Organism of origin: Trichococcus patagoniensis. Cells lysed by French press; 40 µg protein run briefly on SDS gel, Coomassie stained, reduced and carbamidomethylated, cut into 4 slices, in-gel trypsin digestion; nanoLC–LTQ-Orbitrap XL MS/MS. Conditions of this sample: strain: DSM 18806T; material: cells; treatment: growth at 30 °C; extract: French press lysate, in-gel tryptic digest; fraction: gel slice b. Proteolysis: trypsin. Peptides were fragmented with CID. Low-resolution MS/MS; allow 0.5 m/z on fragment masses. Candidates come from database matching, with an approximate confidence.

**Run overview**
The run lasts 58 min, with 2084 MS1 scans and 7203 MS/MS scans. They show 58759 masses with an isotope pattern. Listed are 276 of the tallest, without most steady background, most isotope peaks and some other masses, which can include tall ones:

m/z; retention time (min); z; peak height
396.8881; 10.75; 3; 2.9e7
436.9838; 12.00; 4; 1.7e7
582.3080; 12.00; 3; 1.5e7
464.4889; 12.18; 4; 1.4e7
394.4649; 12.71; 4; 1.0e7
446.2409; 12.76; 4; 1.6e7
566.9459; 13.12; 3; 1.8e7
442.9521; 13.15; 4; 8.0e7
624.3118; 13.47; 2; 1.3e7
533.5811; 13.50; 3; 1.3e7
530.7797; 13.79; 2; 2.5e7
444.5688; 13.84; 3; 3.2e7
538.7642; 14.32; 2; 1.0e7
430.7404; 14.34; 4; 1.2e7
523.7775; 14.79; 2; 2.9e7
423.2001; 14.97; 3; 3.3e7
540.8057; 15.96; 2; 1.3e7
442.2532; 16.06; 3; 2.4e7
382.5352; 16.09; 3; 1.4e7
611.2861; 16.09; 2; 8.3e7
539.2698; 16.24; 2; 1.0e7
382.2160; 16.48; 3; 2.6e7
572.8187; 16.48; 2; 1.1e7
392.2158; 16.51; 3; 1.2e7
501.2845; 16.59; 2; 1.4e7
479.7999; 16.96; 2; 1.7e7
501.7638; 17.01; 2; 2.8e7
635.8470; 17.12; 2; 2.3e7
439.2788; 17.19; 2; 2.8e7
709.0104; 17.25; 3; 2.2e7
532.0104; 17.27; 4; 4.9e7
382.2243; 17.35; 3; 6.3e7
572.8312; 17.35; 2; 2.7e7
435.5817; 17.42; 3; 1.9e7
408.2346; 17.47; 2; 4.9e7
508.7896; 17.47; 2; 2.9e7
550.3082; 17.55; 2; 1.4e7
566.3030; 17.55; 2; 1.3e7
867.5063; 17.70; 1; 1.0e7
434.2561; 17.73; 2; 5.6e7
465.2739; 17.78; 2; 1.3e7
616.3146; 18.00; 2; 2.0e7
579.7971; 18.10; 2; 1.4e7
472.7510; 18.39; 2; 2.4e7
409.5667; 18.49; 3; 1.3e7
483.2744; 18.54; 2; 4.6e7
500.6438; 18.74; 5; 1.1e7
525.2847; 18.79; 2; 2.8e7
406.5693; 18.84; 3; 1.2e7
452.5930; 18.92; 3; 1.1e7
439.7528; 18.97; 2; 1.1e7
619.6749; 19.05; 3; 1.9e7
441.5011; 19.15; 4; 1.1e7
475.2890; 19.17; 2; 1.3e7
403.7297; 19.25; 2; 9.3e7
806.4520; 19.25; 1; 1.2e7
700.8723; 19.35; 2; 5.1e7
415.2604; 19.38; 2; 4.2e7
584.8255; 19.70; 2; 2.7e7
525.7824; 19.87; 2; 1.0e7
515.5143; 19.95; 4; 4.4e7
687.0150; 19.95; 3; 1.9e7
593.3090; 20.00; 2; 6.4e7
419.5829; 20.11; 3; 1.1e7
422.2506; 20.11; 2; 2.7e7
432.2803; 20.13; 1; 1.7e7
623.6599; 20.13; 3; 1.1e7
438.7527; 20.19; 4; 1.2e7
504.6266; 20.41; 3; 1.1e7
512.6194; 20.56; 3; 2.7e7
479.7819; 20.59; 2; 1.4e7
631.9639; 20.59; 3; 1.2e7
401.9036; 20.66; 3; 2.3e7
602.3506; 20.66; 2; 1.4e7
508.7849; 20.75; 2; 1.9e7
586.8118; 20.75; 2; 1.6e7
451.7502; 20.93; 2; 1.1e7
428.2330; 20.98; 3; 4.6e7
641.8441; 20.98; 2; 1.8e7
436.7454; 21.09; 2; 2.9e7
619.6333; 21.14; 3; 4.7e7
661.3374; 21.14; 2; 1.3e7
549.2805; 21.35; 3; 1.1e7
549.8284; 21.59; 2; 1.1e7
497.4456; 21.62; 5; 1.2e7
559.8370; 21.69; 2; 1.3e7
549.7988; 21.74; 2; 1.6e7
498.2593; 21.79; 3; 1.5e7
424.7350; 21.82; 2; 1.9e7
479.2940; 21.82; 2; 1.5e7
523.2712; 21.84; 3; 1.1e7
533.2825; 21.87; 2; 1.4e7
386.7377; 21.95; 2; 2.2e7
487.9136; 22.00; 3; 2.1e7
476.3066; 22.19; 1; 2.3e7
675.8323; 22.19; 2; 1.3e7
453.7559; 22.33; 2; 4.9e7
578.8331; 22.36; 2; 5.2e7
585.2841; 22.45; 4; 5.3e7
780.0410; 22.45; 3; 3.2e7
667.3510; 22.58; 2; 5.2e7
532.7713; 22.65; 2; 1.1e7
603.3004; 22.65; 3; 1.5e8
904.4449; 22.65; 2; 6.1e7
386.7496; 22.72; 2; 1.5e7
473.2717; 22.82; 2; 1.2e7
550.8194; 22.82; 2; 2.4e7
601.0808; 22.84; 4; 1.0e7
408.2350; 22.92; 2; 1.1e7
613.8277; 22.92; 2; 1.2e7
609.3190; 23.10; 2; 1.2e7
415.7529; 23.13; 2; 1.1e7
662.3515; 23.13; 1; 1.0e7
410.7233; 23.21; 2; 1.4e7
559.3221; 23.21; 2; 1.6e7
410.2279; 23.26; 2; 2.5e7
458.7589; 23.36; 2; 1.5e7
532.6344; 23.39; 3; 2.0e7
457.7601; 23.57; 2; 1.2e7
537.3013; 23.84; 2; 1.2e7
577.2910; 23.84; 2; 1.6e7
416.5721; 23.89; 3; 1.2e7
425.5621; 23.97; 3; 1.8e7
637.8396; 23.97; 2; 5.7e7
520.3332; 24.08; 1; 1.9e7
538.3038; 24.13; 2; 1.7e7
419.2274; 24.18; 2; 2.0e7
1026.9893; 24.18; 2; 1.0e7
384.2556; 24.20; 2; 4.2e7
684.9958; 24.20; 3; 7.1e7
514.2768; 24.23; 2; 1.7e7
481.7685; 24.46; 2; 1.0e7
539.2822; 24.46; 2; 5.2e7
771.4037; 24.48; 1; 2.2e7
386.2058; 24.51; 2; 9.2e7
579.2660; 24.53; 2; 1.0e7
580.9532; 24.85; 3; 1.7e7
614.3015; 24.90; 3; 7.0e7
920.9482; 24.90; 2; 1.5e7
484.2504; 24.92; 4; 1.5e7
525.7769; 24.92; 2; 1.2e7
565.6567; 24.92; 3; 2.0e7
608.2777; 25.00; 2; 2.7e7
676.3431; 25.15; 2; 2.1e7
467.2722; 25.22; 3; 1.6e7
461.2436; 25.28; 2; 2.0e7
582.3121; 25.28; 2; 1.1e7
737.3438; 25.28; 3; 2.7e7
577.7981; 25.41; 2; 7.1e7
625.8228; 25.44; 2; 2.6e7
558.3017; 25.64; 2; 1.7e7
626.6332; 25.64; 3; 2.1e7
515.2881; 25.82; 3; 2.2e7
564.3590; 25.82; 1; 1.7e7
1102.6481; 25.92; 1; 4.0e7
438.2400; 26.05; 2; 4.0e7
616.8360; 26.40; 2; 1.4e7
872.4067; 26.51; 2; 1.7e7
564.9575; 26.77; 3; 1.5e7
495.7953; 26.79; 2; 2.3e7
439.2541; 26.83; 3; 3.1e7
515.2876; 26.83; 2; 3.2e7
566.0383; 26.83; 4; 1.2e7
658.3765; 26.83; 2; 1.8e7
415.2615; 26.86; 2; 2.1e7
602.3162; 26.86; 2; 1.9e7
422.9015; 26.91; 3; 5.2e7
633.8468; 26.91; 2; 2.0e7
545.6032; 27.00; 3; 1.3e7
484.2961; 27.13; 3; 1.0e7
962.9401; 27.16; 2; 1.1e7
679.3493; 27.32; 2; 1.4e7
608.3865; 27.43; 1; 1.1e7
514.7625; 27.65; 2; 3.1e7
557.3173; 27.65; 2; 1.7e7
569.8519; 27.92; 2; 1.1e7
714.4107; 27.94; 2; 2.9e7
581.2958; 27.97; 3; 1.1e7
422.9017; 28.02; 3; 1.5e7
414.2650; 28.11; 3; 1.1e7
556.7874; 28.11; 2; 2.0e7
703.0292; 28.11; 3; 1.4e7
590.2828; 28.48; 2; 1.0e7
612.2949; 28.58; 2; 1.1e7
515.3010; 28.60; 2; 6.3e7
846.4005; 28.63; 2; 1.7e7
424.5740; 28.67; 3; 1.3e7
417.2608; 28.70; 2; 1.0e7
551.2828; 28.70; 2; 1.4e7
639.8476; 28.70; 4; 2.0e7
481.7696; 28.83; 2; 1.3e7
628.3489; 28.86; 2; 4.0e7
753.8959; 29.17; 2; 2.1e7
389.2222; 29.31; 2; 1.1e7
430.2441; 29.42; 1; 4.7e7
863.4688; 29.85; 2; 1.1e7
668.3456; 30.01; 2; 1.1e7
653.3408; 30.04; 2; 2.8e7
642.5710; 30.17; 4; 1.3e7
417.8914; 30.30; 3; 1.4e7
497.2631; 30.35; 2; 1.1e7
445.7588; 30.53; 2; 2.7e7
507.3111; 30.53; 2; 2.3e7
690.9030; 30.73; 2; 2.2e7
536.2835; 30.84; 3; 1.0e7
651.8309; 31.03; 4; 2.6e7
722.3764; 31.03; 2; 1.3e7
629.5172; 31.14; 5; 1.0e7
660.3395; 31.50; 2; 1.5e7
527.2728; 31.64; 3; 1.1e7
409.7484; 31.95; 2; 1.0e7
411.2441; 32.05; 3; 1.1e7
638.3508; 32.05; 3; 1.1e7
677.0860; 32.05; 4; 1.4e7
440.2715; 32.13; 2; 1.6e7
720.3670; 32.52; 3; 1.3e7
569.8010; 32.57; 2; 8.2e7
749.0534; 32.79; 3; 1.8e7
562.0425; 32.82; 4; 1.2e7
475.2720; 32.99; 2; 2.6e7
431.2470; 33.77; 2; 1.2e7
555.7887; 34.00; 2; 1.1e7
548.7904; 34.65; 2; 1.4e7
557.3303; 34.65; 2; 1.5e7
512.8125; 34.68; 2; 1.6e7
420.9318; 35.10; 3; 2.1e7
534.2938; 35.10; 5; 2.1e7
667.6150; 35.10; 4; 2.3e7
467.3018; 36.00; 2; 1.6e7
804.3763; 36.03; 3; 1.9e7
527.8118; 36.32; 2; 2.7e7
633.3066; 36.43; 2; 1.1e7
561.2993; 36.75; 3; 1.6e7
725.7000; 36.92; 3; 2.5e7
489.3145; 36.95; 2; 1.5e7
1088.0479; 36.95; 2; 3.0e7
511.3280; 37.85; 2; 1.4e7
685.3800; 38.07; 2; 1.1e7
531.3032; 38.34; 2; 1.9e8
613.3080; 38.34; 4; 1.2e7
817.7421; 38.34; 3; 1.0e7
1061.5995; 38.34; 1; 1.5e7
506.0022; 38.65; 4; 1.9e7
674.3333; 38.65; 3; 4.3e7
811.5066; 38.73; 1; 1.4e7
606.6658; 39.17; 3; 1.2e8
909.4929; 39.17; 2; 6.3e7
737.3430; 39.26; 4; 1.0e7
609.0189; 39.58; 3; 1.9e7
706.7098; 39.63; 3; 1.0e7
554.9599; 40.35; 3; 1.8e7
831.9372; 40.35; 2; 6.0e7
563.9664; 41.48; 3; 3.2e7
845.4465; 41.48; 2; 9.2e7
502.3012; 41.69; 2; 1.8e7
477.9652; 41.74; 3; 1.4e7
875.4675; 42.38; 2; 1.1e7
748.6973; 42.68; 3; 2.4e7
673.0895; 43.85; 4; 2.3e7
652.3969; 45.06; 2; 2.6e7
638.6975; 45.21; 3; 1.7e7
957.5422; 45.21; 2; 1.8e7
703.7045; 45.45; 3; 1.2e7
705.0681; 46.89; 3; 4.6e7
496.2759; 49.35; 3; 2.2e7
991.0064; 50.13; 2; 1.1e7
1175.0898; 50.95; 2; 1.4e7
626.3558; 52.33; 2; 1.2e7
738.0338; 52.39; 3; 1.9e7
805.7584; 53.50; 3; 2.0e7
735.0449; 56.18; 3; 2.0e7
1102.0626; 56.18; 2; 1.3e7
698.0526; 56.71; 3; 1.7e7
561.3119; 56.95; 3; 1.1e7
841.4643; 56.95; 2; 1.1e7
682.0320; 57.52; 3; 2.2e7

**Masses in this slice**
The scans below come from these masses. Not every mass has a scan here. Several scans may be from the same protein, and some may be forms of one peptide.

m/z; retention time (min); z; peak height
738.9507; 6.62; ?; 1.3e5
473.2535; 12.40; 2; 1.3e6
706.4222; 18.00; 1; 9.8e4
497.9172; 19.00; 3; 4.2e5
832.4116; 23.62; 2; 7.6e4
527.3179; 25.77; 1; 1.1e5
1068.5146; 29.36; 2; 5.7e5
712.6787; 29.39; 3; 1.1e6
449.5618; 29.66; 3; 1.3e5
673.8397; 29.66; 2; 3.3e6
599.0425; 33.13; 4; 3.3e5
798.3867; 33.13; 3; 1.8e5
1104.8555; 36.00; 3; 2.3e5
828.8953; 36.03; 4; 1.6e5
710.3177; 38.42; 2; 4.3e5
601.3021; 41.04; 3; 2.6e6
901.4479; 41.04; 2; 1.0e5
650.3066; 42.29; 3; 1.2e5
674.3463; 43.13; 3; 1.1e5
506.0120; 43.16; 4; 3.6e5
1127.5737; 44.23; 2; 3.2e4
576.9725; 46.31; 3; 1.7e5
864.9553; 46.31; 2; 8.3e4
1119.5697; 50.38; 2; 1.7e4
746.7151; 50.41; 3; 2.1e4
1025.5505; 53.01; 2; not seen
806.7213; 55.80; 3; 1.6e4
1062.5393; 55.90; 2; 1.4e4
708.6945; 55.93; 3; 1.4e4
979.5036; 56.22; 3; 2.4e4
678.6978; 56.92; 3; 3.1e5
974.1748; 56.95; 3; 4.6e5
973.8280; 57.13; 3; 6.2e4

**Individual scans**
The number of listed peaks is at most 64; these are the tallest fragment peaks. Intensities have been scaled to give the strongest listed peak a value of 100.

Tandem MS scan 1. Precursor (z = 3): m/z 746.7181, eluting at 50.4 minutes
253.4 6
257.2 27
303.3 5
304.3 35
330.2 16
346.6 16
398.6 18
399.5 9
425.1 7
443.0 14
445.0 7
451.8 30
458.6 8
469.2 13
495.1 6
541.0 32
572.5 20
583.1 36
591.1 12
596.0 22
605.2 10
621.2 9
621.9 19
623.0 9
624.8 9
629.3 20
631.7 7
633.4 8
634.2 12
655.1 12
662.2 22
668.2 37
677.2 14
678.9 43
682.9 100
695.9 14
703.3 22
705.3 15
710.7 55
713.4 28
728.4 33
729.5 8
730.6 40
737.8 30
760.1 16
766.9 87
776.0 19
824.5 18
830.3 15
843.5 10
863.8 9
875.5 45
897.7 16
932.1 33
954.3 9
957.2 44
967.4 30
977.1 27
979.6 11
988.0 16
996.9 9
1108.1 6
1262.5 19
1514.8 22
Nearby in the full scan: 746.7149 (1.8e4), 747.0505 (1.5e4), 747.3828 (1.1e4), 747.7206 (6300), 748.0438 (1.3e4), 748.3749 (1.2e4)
Potential peptides:
  DFILTTSPSMDILVSSNLER | 90%
Protein: Threonine synthase (C8U37_11926, A0A2T5IDU3)
Matched peaks: y2 304.3, b11-H2O 2+ 596.0, b11 2+ 605.2, y6 705.3, y13 2+ 730.6, b8 or y16 2+ 875.5, y17 2+ 932.1, y18-H2O 2+ 979.6

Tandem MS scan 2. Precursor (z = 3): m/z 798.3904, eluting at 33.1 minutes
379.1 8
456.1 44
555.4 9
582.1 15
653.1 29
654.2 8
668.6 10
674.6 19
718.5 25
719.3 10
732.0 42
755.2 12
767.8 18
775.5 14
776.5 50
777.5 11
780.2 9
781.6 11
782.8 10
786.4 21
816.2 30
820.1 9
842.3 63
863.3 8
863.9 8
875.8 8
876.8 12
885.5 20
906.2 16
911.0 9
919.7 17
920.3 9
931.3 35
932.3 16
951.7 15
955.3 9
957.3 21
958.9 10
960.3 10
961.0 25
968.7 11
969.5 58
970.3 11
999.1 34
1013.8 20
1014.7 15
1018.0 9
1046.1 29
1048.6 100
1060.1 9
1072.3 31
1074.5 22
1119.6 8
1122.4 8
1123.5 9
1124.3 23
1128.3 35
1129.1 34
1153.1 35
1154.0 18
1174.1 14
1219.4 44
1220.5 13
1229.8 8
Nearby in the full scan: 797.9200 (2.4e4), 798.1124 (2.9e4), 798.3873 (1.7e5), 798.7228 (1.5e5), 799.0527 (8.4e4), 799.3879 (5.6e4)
Potential peptides:
  HC[Carbamidomethyl]VNAAYDDKFDDSSIVPLVK | 99%
Protein: Threonine synthase (C8U37_11926, A0A2T5IDU3)
Matched peaks: b3-H2O 379.1, y4 456.1, b5 582.1, b6 653.1, b6 M+1 654.2, y12 2+ 674.6, b12 2+ 718.5, y13 2+ 732.0, y7 755.2, b13 2+ 776.5, b7 816.2, b14 2+ 820.1, y8 842.3, b15 2+ 863.3, y16 2+ 906.2, b16 2+ 919.7, b8 931.3, b8 M+1 932.3, y9 957.3, b17-H2O 2+ 960.3, b17 2+ 969.5, y18 2+ 999.1, b9 1046.1, y19 2+ 1048.6, y10 1072.3, b19 2+ 1074.5, b20 2+ 1124.3, y20 2+ 1128.3, b10 1174.1, y11 1219.4, y11 M+1 1220.5

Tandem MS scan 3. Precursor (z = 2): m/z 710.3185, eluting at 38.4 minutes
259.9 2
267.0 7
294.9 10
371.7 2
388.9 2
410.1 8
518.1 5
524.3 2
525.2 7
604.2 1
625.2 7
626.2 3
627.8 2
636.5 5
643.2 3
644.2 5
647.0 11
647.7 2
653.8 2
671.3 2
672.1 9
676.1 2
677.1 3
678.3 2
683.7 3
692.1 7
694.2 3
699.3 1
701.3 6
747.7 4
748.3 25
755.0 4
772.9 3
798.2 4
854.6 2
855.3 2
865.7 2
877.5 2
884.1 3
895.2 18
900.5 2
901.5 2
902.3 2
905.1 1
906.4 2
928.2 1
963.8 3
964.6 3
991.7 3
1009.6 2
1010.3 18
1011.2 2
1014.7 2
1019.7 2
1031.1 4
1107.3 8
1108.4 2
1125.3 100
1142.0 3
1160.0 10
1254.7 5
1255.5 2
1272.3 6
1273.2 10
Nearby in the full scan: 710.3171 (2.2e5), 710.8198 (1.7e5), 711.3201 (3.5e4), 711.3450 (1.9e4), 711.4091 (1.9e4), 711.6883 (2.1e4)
Potential peptides:
  FFDDFTEEELK | 99%
Protein: Threonine synthase (C8U37_11926, A0A2T5IDU3)
Matched peaks: y2 259.9, a2 267.0, b2 294.9, y3 388.9, b3 410.1, y4 518.1, b4 525.2, y5 647.0, b5 672.1, prec-H2O 2+ 701.3, y6 748.3, b6-H2O 755.0, b7-H2O 884.1, y7 895.2, b7 902.3, y8 1010.3, y8 M+1 1011.2, b8 1031.1, y9-H2O 1107.3, y9-H2O M+1 1108.4, y9 1125.3, b9 1160.0, y10 1272.3, b10 1273.2

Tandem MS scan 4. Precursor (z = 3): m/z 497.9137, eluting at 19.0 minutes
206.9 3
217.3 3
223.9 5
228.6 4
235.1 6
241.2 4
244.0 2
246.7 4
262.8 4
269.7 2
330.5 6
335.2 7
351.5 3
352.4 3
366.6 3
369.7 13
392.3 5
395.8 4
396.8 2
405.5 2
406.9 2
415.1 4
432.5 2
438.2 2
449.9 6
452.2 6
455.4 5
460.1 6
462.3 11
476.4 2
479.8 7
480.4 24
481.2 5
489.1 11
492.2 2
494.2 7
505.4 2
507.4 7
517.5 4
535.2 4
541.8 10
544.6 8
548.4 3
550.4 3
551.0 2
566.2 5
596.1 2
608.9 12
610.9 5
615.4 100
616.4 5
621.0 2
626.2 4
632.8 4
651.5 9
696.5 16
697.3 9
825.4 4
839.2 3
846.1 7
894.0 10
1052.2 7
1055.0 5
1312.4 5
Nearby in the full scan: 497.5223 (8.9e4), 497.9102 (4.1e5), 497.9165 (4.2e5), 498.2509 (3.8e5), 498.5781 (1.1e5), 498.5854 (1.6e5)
Potential peptides:
  VYESTEKYSVMR | 95%
Protein: GTPase Der (der, A0A2T5ILJ8)
Matched peaks: a2 235.1, y4 2+ 246.7, y8 2+ 507.4, y9-H2O 2+ 541.8, y10 2+ 615.4, y11 2+ 696.5

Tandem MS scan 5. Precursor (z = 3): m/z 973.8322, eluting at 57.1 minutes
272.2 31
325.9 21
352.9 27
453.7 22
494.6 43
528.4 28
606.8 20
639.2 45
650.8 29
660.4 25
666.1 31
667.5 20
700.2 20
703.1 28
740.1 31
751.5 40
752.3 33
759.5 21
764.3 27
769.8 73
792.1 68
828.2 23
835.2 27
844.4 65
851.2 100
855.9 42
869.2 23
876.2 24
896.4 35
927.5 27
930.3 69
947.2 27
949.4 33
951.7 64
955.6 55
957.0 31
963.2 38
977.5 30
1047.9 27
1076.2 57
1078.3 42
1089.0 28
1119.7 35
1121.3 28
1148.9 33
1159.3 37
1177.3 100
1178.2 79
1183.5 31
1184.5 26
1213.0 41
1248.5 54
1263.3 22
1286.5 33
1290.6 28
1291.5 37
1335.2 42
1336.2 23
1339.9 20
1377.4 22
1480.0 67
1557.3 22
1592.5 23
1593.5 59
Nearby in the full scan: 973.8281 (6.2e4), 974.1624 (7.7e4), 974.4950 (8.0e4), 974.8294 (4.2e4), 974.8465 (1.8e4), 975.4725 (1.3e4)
Potential peptides:
  [Gln->pyro-Glu]-QGAIAAGEPM[Oxidation]NVVVPTGNFGNILAAYFAK | 90%
Protein: Threonine synthase (C8U37_11926, A0A2T5IDU3)
Matched peaks: y4 528.4, b18-H2O 2+ 844.4, y8 896.4, b20 2+ 955.6, y23 2+ 1213.0, y24 2+ 1248.5

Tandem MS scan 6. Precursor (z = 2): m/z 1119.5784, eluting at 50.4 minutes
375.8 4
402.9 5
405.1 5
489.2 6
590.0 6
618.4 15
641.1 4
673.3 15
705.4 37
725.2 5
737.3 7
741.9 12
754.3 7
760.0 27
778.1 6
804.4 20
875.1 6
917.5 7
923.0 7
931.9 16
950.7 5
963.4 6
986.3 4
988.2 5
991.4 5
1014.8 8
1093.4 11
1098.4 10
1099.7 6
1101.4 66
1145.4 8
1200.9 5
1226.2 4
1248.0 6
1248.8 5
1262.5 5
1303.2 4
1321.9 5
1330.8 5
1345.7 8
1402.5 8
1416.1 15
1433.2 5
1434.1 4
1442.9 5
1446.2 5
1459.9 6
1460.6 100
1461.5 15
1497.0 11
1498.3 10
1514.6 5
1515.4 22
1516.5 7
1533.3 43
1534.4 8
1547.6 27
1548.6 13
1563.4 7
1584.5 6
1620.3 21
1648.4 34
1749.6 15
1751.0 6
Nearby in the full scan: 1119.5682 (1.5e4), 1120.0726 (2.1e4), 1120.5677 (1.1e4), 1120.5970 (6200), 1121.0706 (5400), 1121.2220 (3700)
Potential peptides:
  DFILTTSPSMDILVSSNLER | 99%
Protein: Threonine synthase (C8U37_11926, A0A2T5IDU3)
Matched peaks: b3 375.8, b4 489.2, b5 590.0, y5 618.4, b6-H2O or y12-H2O 2+ 673.3, y6 705.4, b7-H2O 760.0, b7 778.1, y7 804.4, y8 917.5, y17 2+ 931.9, b10 1093.4, y10 1145.4, y13 1460.6, y13 M+1 1461.5, b14 1533.3, b14 M+1 1534.4, y14 1547.6, y14 M+1 1548.6, y15 1648.4, y16 1749.6

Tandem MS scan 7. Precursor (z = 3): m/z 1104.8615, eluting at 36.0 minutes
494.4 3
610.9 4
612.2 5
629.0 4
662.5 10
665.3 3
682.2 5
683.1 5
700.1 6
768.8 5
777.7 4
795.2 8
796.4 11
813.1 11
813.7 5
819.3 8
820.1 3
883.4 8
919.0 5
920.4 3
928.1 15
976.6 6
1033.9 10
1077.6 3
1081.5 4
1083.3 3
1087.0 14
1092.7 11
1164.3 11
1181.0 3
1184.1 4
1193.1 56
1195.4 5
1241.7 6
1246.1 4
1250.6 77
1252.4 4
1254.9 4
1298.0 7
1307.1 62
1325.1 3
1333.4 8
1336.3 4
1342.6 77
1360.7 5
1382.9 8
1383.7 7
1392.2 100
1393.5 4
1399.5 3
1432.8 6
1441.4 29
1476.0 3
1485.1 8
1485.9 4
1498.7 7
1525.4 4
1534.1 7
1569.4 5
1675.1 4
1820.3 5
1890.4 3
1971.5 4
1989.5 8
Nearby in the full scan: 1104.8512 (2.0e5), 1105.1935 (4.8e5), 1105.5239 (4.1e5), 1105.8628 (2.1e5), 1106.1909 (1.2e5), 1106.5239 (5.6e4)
Potential peptides:
  GANTSVVAIDGNFDDAQTNVKNM[Oxidation]FGNADLAAR | 99%
Protein: Threonine synthase (C8U37_11926, A0A2T5IDU3)
Matched peaks: b7-H2O 610.9, b7 629.0, y12 2+ 662.5, b8-NH3 683.1, b8 700.1, y14 2+ 768.8, b9-H2O 795.2, b9 813.1, y15 2+ 819.3, y16 2+ 883.4, y17 2+ 919.0, b10 928.1, y19 2+ 1033.9, y21 2+ 1164.3, y22 2+ 1193.1, y11 1195.4, y23 2+ 1250.6, y24 2+ 1307.1, y25 2+ 1342.6, y26-H2O 2+ 1382.9, y26 2+ 1392.2, y27 2+ 1441.4, y28 2+ 1485.1, b29 2+ 1498.7, b30 2+ 1534.1, b31 2+ 1569.4, b19 1890.4, b20 1989.5

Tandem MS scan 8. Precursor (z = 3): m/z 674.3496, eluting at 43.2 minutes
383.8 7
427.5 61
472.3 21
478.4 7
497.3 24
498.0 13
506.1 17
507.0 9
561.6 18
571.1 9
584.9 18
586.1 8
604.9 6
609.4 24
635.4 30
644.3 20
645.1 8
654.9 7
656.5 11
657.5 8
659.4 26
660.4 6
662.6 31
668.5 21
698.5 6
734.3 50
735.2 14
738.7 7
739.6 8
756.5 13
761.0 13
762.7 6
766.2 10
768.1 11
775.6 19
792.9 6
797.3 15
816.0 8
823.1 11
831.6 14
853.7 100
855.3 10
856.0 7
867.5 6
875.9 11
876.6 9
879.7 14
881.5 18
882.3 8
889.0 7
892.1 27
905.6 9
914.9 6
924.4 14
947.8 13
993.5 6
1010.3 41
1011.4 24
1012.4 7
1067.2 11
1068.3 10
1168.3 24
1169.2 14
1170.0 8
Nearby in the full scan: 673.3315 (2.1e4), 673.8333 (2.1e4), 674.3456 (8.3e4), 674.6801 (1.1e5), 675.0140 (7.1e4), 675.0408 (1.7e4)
Potential peptides:
  IRDSFDFEGTPFHLIAR | 99%
Protein: GTPase Der (der, A0A2T5ILJ8)
Matched peaks: y7 2+ 427.5, y4 or b4 472.3, b8 2+ or y9 2+ 506.1, y10 2+ 571.1, b10 2+ or y15 3+ 584.9, y5 609.4, y11 2+ 644.3, prec-H2O 3+ 668.5, b6 734.3, b6 M+1 735.2, y6 756.5, y13 2+ or b13 2+ 775.6, b14-H2O 2+ 823.1, y7 853.7, y15-H2O 2+ 867.5, y15 2+ 876.6, b7 881.5, b7 M+1 882.3, b16-H2O 2+ 914.9, b16 2+ 924.4, b8 1010.3, b8 M+1 1011.4

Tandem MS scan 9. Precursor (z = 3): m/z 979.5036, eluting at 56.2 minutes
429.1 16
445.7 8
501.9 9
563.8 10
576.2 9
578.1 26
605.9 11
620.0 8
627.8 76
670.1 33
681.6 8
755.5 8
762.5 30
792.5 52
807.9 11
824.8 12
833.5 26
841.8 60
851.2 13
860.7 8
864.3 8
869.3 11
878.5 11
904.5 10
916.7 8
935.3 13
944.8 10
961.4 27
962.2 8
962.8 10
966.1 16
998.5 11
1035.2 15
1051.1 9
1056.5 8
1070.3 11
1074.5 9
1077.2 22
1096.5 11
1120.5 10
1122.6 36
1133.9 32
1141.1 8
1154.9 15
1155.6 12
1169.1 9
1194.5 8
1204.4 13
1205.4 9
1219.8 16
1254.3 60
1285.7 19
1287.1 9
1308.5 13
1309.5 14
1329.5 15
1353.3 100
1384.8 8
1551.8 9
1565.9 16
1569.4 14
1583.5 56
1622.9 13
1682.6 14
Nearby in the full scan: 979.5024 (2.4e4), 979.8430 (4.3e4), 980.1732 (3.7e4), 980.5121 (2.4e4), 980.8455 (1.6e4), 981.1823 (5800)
Potential peptides:
  QGAIAAGEPM[Oxidation]NVVVPTGNFGNILAAYFAK | 90%
Protein: Threonine synthase (C8U37_11926, A0A2T5IDU3)
Matched peaks: b12 2+ 578.1, b13 2+ 627.8, y6 670.1, y15 2+ 792.5, y16 2+ 841.8, b19 2+ 935.3, b22 2+ 1077.2, b23 2+ 1133.9, b13 1254.3, b14 1353.3, y15 1583.5, y16 1682.6

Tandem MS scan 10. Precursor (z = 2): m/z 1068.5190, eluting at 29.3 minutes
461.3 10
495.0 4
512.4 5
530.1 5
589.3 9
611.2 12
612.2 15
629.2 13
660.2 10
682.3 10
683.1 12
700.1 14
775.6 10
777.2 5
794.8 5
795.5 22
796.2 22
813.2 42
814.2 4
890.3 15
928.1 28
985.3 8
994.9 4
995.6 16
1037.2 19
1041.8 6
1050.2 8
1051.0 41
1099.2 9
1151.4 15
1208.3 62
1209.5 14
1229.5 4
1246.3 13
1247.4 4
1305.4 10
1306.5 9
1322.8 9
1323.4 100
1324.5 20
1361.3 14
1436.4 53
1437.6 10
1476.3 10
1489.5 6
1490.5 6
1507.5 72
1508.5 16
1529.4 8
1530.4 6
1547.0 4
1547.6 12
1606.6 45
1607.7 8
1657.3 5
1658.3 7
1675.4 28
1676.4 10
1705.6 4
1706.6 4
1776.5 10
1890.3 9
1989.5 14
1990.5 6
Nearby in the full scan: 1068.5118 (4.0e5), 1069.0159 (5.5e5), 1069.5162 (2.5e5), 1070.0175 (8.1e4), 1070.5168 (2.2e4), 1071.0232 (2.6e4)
Compared with scan 7, the neutral mass is about 1176.54 Da lighter. Shared peaks include scan 7's b7, b8 and b9.
Potential peptides:
  GANTSVVAIDGNFDDAQTNVK | 99%
Protein: Threonine synthase (C8U37_11926, A0A2T5IDU3)
Matched peaks: b6 530.1, b7-H2O 611.2, b7-NH3 612.2, b7 629.2, y6 660.2, b8-H2O 682.3, b8-NH3 683.1, b8 700.1, y15-H2O 2+ 794.8, b9 813.2, b9 M+1 814.2, y8 890.3, b11 985.3, y9 1037.2, b12 1099.2, y10 1151.4, y11 1208.3, y11 M+1 1209.5, b13-NH3 1229.5, b13 1246.3, b13 M+1 1247.4, y12 1323.4, y12 M+1 1324.5, b14 1361.3, y13 1436.4, y13 M+1 1437.6, b15 1476.3, y14-H2O 1489.5, y14-NH3 1490.5, y14 1507.5, y14 M+1 1508.5, b16-H2O 1529.4, y15 1606.6, y15 M+1 1607.7, b17 1675.4, b17 M+1 1676.4, y16 1705.6, y16 M+1 1706.6, b18 1776.5

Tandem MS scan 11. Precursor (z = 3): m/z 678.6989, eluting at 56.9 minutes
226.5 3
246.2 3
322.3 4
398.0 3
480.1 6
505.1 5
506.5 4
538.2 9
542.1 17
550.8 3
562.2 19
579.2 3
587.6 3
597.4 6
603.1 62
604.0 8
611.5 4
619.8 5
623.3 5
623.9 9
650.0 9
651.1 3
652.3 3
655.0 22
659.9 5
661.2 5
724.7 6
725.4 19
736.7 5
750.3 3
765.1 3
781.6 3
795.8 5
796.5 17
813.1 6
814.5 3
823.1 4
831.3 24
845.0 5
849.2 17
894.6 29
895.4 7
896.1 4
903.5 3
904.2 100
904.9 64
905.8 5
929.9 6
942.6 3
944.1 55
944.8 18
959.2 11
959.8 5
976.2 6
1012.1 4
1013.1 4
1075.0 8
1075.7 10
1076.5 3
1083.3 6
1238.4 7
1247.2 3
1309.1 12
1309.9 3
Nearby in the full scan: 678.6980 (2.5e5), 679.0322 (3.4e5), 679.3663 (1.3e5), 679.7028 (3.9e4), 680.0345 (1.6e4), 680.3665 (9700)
Potential peptides:
  LIPQVVYYVYAYGQMVK | 99%
Protein: Threonine synthase (C8U37_11926, A0A2T5IDU3)
Matched peaks: y2 246.2, y4 505.1, b9 2+ 538.2, y5 562.2, b10 2+ 619.8, b6 650.0, b6 M+1 651.1, b11 2+ 655.0, y6 725.4, b12 2+ 736.7, b15 2+ 894.6, y15 2+ 904.2, b16 2+ 944.1, y8 959.2, b9 1075.7, b9 M+1 1076.5, b10 1238.4

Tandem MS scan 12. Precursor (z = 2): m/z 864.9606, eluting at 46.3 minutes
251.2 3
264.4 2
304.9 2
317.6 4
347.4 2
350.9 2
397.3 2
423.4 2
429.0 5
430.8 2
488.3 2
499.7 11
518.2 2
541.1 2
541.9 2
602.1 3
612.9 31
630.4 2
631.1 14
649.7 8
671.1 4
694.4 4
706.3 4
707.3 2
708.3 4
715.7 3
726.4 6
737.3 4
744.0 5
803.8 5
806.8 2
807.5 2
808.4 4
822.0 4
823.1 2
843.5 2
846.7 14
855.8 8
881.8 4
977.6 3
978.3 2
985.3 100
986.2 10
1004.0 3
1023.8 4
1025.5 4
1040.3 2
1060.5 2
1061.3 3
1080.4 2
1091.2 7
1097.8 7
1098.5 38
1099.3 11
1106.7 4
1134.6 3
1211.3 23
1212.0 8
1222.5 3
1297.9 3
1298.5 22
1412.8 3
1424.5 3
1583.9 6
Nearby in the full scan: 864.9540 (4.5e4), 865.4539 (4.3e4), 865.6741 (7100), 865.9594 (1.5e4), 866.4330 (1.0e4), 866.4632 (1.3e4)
Potential peptides:
  DMALSILPHLMTTSAK | 99%
Protein: Threonine synthase (C8U37_11926, A0A2T5IDU3)
Matched peaks: y3 304.9, b6-H2O 612.9, b6 631.1, y12 2+ 649.7, y13 2+ 706.3, prec-H2O 2+ 855.8, y9 985.3, y9 M+1 986.2, y10-H2O 1080.4, b10 1091.2, y10 1098.5, y10 M+1 1099.3, y11 1211.3, b11 1222.5, y12 1298.5, b13 1424.5

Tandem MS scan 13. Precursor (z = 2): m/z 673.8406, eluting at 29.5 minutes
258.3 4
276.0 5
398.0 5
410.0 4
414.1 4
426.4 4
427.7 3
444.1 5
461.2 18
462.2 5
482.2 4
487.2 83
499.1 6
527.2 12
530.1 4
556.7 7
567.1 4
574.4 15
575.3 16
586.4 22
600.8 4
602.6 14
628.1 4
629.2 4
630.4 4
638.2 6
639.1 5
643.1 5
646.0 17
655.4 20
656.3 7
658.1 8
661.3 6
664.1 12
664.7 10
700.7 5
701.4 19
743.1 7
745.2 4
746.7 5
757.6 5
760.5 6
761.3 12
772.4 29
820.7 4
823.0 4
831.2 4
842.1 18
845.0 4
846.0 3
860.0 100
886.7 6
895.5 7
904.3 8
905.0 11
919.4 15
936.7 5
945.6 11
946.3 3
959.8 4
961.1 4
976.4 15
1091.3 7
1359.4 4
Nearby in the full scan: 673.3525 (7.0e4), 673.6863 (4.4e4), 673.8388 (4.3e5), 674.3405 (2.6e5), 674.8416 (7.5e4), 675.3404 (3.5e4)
Potential peptides:
  AALDGFADVPNTR | 99%
Protein: Threonine synthase (C8U37_11926, A0A2T5IDU3)
Matched peaks: y2 276.0, b5-H2O 410.0, y4 487.2, b6 575.3, y5 586.4, y11 2+ 602.6, b7-H2O 628.1, y12 2+ 638.2, b7 646.0, prec-H2O 2+ 664.7, y6 701.4, b8 761.3, y7 772.4, b9-H2O 842.1, b9 860.0, y8 919.4, y9 976.4, y10 1091.3

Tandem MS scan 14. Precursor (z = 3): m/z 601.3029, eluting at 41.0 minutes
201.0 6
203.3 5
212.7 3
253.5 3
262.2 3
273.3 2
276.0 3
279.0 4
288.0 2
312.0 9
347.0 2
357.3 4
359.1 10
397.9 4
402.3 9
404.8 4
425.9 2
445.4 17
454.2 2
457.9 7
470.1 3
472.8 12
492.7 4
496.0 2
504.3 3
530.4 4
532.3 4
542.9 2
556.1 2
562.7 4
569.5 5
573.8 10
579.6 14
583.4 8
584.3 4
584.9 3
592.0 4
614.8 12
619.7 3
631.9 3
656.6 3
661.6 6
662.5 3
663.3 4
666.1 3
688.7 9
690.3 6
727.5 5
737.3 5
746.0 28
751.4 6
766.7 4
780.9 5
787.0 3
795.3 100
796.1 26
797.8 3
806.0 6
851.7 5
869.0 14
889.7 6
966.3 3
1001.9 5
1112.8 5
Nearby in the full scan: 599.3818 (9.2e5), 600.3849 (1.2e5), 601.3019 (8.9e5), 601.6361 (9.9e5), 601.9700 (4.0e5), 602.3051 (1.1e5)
Potential peptides:
  VLVDFFETGAYDRNR | 99%
Protein: Threonine synthase (C8U37_11926, A0A2T5IDU3)
Matched peaks: y3 445.4, y10 2+ 614.8, y11 2+ 688.7, y12 2+ 746.0, y13 2+ 795.3

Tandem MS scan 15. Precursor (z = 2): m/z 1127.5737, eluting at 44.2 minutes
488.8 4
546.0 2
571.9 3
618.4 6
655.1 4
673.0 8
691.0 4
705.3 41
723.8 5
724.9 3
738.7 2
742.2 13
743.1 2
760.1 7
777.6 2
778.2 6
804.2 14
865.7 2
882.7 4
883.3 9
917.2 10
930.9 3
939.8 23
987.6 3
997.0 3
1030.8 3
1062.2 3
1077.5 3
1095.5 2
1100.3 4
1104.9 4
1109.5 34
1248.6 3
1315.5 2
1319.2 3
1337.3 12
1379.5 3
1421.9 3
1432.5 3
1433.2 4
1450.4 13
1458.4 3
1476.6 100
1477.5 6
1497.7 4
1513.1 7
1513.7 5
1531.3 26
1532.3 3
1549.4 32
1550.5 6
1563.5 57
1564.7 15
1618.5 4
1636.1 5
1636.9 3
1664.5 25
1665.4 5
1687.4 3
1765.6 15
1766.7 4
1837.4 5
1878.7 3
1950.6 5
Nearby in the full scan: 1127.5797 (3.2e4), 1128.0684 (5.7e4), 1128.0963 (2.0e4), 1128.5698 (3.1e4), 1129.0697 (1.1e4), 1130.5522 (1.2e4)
Against scan 6, this peptide measures about 15.99 Da heavier. The peaks in common include that scan's b7, y6, y7 and y8. Moved by the same mass: that scan's b10 to 1109.5, b14 to 1549.4, y13 to 1476.6, y14 to 1563.5, y15 to 1664.5.
Potential peptides:
  DFILTTSPSM[Oxidation]DILVSSNLER | 99%
Protein: Threonine synthase (C8U37_11926, A0A2T5IDU3)
Matched peaks: b6 691.0, y6 705.3, y13 2+ 738.7, b7-H2O 760.1, b7 778.2, y7 804.2, y16 2+ 883.3, y8 917.2, y17 2+ 939.8, b10 1109.5, b12 1337.3, y12 1379.5, b13-H2O 1432.5, b13 1450.4, y13-H2O 1458.4, y13 1476.6, y13 M+1 1477.5, b14 1549.4, b14 M+1 1550.5, y14 1563.5, b15-H2O 1618.5, y15 1664.5, y15 M+1 1665.4, y16 1765.6, y16 M+1 1766.7, y17 1878.7, b18 1950.6

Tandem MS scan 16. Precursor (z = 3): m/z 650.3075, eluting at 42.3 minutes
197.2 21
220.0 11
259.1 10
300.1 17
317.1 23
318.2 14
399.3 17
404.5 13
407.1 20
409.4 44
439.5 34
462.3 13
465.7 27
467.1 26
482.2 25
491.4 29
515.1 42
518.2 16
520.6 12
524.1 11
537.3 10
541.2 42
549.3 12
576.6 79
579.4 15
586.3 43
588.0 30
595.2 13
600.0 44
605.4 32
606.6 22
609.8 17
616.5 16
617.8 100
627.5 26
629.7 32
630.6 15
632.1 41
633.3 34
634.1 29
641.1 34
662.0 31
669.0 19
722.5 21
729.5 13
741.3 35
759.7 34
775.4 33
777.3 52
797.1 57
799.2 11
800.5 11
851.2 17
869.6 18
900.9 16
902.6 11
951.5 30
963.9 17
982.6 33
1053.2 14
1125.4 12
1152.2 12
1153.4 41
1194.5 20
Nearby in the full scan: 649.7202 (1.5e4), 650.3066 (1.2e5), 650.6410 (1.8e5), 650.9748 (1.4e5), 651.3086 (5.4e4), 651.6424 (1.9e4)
Potential peptides:
  LADM[Oxidation]TYQELAYEVMQK | 90%
Protein: Threonine synthase (C8U37_11926, A0A2T5IDU3)
Matched peaks: b3 300.1, y6 2+ 399.3, y8 2+ 491.4, b9 2+ 541.2, b10 2+ 576.6, y6 797.1

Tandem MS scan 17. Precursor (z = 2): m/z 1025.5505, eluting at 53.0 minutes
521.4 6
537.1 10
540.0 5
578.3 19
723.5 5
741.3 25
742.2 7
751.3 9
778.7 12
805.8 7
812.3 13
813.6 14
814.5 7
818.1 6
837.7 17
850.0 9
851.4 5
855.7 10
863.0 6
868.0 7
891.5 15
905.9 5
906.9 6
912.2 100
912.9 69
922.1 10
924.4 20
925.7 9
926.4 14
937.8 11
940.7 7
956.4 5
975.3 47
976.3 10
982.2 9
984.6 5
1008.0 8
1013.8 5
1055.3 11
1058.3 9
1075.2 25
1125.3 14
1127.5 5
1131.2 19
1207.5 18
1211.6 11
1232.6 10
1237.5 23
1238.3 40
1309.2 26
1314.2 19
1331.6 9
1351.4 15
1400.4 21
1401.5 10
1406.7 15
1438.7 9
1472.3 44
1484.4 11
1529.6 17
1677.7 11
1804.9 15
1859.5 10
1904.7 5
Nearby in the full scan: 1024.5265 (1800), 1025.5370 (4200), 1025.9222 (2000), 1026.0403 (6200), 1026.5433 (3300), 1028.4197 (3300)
Against scan 11, this peptide measures about 16.01 Da heavier. Shared peaks include scan 11's b10. Shifted by that mass, divided by the ion's charge: scan 11's y4 to 521.4, y5 to 578.3, y6 to 741.3, y8 to 975.3, y15 2+ to 912.2.
Potential peptides:
  LIPQVVYYVYAYGQM[Oxidation]VK | 90%
Protein: Threonine synthase (C8U37_11926, A0A2T5IDU3)
Matched peaks: y4 521.4, y5 578.3, y6 741.3, y6 M+1 742.2, y7 812.3, b7 813.6, b7 M+1 814.5, y15 2+ 912.2, y8 975.3, b9-NH3 1058.3, y10 1237.5, b10 1238.3, y11 1400.4, y11 M+1 1401.5, b13 1529.6, b15 1804.9

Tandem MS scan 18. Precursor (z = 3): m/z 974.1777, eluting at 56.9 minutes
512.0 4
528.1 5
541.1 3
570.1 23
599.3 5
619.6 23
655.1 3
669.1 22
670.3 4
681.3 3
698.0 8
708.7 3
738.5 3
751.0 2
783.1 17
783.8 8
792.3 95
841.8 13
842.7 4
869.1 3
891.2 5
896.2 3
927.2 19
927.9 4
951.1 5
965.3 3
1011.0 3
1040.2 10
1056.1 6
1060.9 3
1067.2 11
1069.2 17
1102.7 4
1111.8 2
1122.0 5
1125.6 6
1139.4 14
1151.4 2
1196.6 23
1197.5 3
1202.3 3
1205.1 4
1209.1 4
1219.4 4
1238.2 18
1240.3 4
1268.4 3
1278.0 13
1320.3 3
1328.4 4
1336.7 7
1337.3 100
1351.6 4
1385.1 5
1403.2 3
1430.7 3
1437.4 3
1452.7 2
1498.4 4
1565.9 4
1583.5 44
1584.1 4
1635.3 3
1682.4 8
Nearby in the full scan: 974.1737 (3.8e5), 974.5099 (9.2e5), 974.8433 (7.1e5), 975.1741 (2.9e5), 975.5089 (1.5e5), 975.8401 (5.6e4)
Against scan 9, this peptide measures about 15.98 Da lighter. Shared peaks include that scan's y15, y15 2+, y16 and y16 2+. Shifted by that mass, divided by the ion's charge: scan 9's b12 2+ to 570.1, b13 to 1238.2, b13 2+ to 619.6, b14 to 1337.3, b19 2+ to 927.2.
Potential peptides:
  QGAIAAGEPMNVVVPTGNFGNILAAYFAK | 99%
Protein: Threonine synthase (C8U37_11926, A0A2T5IDU3)
Matched peaks: b6 512.0, y4 528.1, b12 2+ 570.1, b13 2+ 619.6, b14 2+ 669.1, b8 698.0, y7 783.1, y15-NH3 2+ or y15-H2O 2+ 783.8, y15 2+ 792.3, y16 2+ 841.8, y17 2+ 891.2, y8 896.2, b19 2+ 927.2, b11 1040.2, y10 1067.2, b22 2+ 1069.2, y21 2+ 1111.8, b12 1139.4, b25 2+ or y23-NH3 2+ 1196.6, b13 1238.2, y24 2+ 1240.3, y12 1328.4, b14 1337.3, y15 1583.5, y16 1682.4

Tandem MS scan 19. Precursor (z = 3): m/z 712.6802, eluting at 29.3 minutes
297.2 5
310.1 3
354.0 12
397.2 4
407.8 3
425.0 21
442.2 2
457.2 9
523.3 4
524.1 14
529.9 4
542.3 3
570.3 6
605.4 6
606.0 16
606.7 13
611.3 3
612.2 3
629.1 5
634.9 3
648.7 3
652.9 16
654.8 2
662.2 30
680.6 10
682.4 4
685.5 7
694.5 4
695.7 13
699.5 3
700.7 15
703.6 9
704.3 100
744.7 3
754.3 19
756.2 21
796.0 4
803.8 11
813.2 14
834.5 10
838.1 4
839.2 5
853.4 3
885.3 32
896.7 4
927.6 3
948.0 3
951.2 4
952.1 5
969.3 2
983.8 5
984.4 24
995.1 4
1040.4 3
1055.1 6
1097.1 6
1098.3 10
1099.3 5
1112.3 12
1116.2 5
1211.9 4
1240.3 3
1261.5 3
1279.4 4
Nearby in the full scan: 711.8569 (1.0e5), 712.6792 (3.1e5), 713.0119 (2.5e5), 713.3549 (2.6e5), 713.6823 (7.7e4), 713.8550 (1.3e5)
Relative to scan 7, the neutral mass is about 1176.54 Da lighter. Shifted by that mass, divided by the ion's charge: scan 7's y23 2+ to 662.2 (y12 2+ here), y25 2+ to 754.3 (y14 2+ here), y26 2+ to 803.8 (y15 2+ here), y27 2+ to 853.4 (y16 2+ here).
Potential peptides:
  GANTSVVAIDGNFDDAQTNVK | 90%
Protein: Threonine synthase (C8U37_11926, A0A2T5IDU3)
Matched peaks: b7-H2O 611.3, y12 2+ 662.2, b8-H2O 682.4, y14 2+ 754.3, y15 2+ 803.8, y16 2+ 853.4

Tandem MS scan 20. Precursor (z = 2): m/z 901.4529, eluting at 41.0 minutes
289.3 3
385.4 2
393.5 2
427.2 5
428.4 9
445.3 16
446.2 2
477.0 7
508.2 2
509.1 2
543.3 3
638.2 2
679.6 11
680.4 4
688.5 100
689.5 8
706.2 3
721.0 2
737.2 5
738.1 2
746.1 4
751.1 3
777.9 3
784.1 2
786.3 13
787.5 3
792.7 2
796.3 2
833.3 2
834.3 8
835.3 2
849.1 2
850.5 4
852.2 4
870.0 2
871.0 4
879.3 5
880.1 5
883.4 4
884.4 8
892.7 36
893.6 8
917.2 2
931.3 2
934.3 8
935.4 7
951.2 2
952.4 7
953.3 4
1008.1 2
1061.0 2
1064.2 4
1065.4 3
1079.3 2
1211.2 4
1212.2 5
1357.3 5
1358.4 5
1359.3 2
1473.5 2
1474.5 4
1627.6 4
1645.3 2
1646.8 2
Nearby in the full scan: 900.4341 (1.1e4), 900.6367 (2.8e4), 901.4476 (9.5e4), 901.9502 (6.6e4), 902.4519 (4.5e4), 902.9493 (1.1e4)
Same neutral mass as scan 14, in a different charge state and at about the same time. The peaks in common include that scan's y3, y11 2+ and y12 2+.
Potential peptides:
  VLVDFFETGAYDRNR | 99%
Protein: Threonine synthase (C8U37_11926, A0A2T5IDU3)
Matched peaks: y2 289.3, y3-NH3 428.4, y3 445.3, y3 M+1 446.2, y4-NH3 543.3, y11 2+ 688.5, y12 2+ 746.1, y13-H2O 2+ 786.3, y7-NH3 834.3, y7-NH3 M+1 835.3, b7 850.5, prec-H2O 2+ 892.7, y8 952.4, y8 M+1 953.3, b14 1627.6

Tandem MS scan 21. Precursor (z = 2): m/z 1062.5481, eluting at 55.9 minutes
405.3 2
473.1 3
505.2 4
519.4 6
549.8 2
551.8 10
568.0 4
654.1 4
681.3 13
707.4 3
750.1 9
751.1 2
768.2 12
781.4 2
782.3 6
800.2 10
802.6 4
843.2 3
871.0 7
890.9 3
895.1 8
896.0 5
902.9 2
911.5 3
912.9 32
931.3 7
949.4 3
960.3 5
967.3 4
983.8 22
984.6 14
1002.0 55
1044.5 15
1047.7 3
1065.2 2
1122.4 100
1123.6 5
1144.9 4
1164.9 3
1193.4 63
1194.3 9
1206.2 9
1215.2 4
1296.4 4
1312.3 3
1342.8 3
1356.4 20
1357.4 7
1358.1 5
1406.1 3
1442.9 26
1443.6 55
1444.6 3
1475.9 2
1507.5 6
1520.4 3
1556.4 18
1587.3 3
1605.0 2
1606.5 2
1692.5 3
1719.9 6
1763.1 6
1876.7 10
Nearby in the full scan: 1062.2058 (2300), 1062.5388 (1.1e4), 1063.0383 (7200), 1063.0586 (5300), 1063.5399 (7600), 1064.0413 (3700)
Potential peptides:
  EFQYLSYAPIMYVSAITK | 99%
Protein: GTPase Der (der, A0A2T5ILJ8)
Matched peaks: y5 519.4, b4 568.0, b5 681.3, b6-H2O 750.1, b6 768.2, y7 781.4, b7 931.3, b8 1002.0, y10 1122.4, y11 1193.4, y12 1356.4, y12 M+1 1357.4, y13 1443.6, y13 M+1 1444.6, y14 1556.4, b14 1692.5, y15 1719.9, b16 1876.7

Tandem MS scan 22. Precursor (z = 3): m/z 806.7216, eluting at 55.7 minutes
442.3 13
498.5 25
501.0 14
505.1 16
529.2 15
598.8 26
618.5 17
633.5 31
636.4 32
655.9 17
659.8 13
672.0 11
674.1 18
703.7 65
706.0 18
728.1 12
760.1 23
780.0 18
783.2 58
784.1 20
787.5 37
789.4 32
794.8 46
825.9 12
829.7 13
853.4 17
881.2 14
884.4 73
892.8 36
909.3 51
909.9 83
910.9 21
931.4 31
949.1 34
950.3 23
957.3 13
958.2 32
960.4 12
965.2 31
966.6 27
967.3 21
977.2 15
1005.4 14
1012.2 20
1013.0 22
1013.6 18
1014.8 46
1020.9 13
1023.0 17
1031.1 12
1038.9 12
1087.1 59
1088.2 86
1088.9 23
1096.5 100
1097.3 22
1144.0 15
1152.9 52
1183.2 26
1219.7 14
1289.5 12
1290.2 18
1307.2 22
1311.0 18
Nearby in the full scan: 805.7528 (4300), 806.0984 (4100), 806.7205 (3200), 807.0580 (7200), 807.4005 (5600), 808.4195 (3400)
Potential peptides:
  LLYLMADESAEAVQTFM[Oxidation]NDLK | 99%
Protein: Threonine synthase (C8U37_11926, A0A2T5IDU3)
Matched peaks: y5 636.4, b13 2+ 703.7, y6 783.2, y6 M+1 784.1, y7 884.4, y16 2+ 892.8, b8-H2O 931.4, y17 2+ 958.2, b17 2+ 965.2, b18-H2O 2+ 1013.6, y18 2+ 1014.8, y19 2+ 1096.5, y20 2+ 1152.9, b12-H2O 1289.5

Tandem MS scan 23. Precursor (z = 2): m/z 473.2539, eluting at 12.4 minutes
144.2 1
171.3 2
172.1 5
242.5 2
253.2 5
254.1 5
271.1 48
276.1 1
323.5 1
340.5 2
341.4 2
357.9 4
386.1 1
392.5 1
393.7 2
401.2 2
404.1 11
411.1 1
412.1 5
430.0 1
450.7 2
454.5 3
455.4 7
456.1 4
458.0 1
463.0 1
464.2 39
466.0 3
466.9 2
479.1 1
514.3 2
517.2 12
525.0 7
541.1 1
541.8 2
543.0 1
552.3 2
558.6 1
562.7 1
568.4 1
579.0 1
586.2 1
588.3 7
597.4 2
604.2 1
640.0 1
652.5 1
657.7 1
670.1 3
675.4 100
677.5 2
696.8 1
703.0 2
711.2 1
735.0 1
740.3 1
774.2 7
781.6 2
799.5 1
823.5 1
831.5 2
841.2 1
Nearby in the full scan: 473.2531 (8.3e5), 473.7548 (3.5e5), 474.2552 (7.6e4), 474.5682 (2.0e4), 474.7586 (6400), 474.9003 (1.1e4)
Potential peptides:
  NGVSAIQEK | 99%
Protein: Threonine synthase (C8U37_11926, A0A2T5IDU3)
Matched peaks: b2 172.1, b3-H2O 253.2, b3 271.1, a5 401.2, y3 404.1, b5-NH3 412.1, prec-H2O 2+ 464.2, a6 514.3, y4 517.2, y5 588.3, y6 675.4, y7 774.2

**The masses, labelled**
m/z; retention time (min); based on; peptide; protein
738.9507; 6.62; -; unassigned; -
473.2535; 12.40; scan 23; NGVSAIQEK; Threonine synthase (A0A2T5IDU3)
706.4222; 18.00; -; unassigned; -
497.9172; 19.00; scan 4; VYESTEKYSVMR; der
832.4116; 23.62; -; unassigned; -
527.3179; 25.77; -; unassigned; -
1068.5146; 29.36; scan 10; GANTSVVAIDGNFDDAQTNVK; Threonine synthase (A0A2T5IDU3)
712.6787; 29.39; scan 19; GANTSVVAIDGNFDDAQTNVK; Threonine synthase (A0A2T5IDU3)
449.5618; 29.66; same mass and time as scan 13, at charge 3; AALDGFADVPNTR; Threonine synthase (A0A2T5IDU3)
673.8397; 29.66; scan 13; AALDGFADVPNTR; Threonine synthase (A0A2T5IDU3)
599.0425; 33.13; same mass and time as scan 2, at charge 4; HC[Carbamidomethyl]VNAAYDDKFDDSSIVPLVK; Threonine synthase (A0A2T5IDU3)
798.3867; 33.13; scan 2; HC[Carbamidomethyl]VNAAYDDKFDDSSIVPLVK; Threonine synthase (A0A2T5IDU3)
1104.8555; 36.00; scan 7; GANTSVVAIDGNFDDAQTNVKNM[Oxidation]FGNADLAAR; Threonine synthase (A0A2T5IDU3)
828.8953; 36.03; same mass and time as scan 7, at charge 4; GANTSVVAIDGNFDDAQTNVKNM[Oxidation]FGNADLAAR; Threonine synthase (A0A2T5IDU3)
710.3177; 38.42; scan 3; FFDDFTEEELK; Threonine synthase (A0A2T5IDU3)
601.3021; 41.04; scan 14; VLVDFFETGAYDRNR; Threonine synthase (A0A2T5IDU3)
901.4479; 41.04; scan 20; VLVDFFETGAYDRNR; Threonine synthase (A0A2T5IDU3)
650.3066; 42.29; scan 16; LADM[Oxidation]TYQELAYEVMQK; Threonine synthase (A0A2T5IDU3)
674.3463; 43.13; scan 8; IRDSFDFEGTPFHLIAR; der
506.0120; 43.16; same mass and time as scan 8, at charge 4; IRDSFDFEGTPFHLIAR; der
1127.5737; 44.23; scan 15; DFILTTSPSM[Oxidation]DILVSSNLER; Threonine synthase (A0A2T5IDU3)
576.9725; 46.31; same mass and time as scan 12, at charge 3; DMALSILPHLMTTSAK; Threonine synthase (A0A2T5IDU3)
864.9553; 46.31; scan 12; DMALSILPHLMTTSAK; Threonine synthase (A0A2T5IDU3)
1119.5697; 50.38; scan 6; DFILTTSPSMDILVSSNLER; Threonine synthase (A0A2T5IDU3)
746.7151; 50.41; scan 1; DFILTTSPSMDILVSSNLER; Threonine synthase (A0A2T5IDU3)
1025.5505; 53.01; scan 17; LIPQVVYYVYAYGQM[Oxidation]VK; Threonine synthase (A0A2T5IDU3)
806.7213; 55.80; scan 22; LLYLMADESAEAVQTFM[Oxidation]NDLK; Threonine synthase (A0A2T5IDU3)
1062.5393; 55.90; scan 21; EFQYLSYAPIMYVSAITK; der
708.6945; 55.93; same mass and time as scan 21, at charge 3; EFQYLSYAPIMYVSAITK; der
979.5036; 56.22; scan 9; QGAIAAGEPM[Oxidation]NVVVPTGNFGNILAAYFAK; Threonine synthase (A0A2T5IDU3)
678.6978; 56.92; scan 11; LIPQVVYYVYAYGQMVK; Threonine synthase (A0A2T5IDU3)
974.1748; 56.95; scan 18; QGAIAAGEPMNVVVPTGNFGNILAAYFAK; Threonine synthase (A0A2T5IDU3)
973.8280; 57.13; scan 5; [Gln->pyro-Glu]-QGAIAAGEPM[Oxidation]NVVVPTGNFGNILAAYFAK; Threonine synthase (A0A2T5IDU3)

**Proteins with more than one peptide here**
- Scans 1, 2, 3, 5, 6, 7, 9, 10, 11, 12, 13, 14, 15, 16, 17, 18, 19, 20, 22 and 23: 13 peptides of Threonine synthase (C8U37_11926, A0A2T5IDU3). These scans cover residues 46-93, 112-127, 148-160, 168-176, 183-214, 233-278 and 296-351 of its 495 residues.
- Scans 4, 8 and 21: 3 peptides of GTPase Der (der, A0A2T5ILJ8). These scans cover residues 240-251, 317-334 and 418-434 of its 437 residues.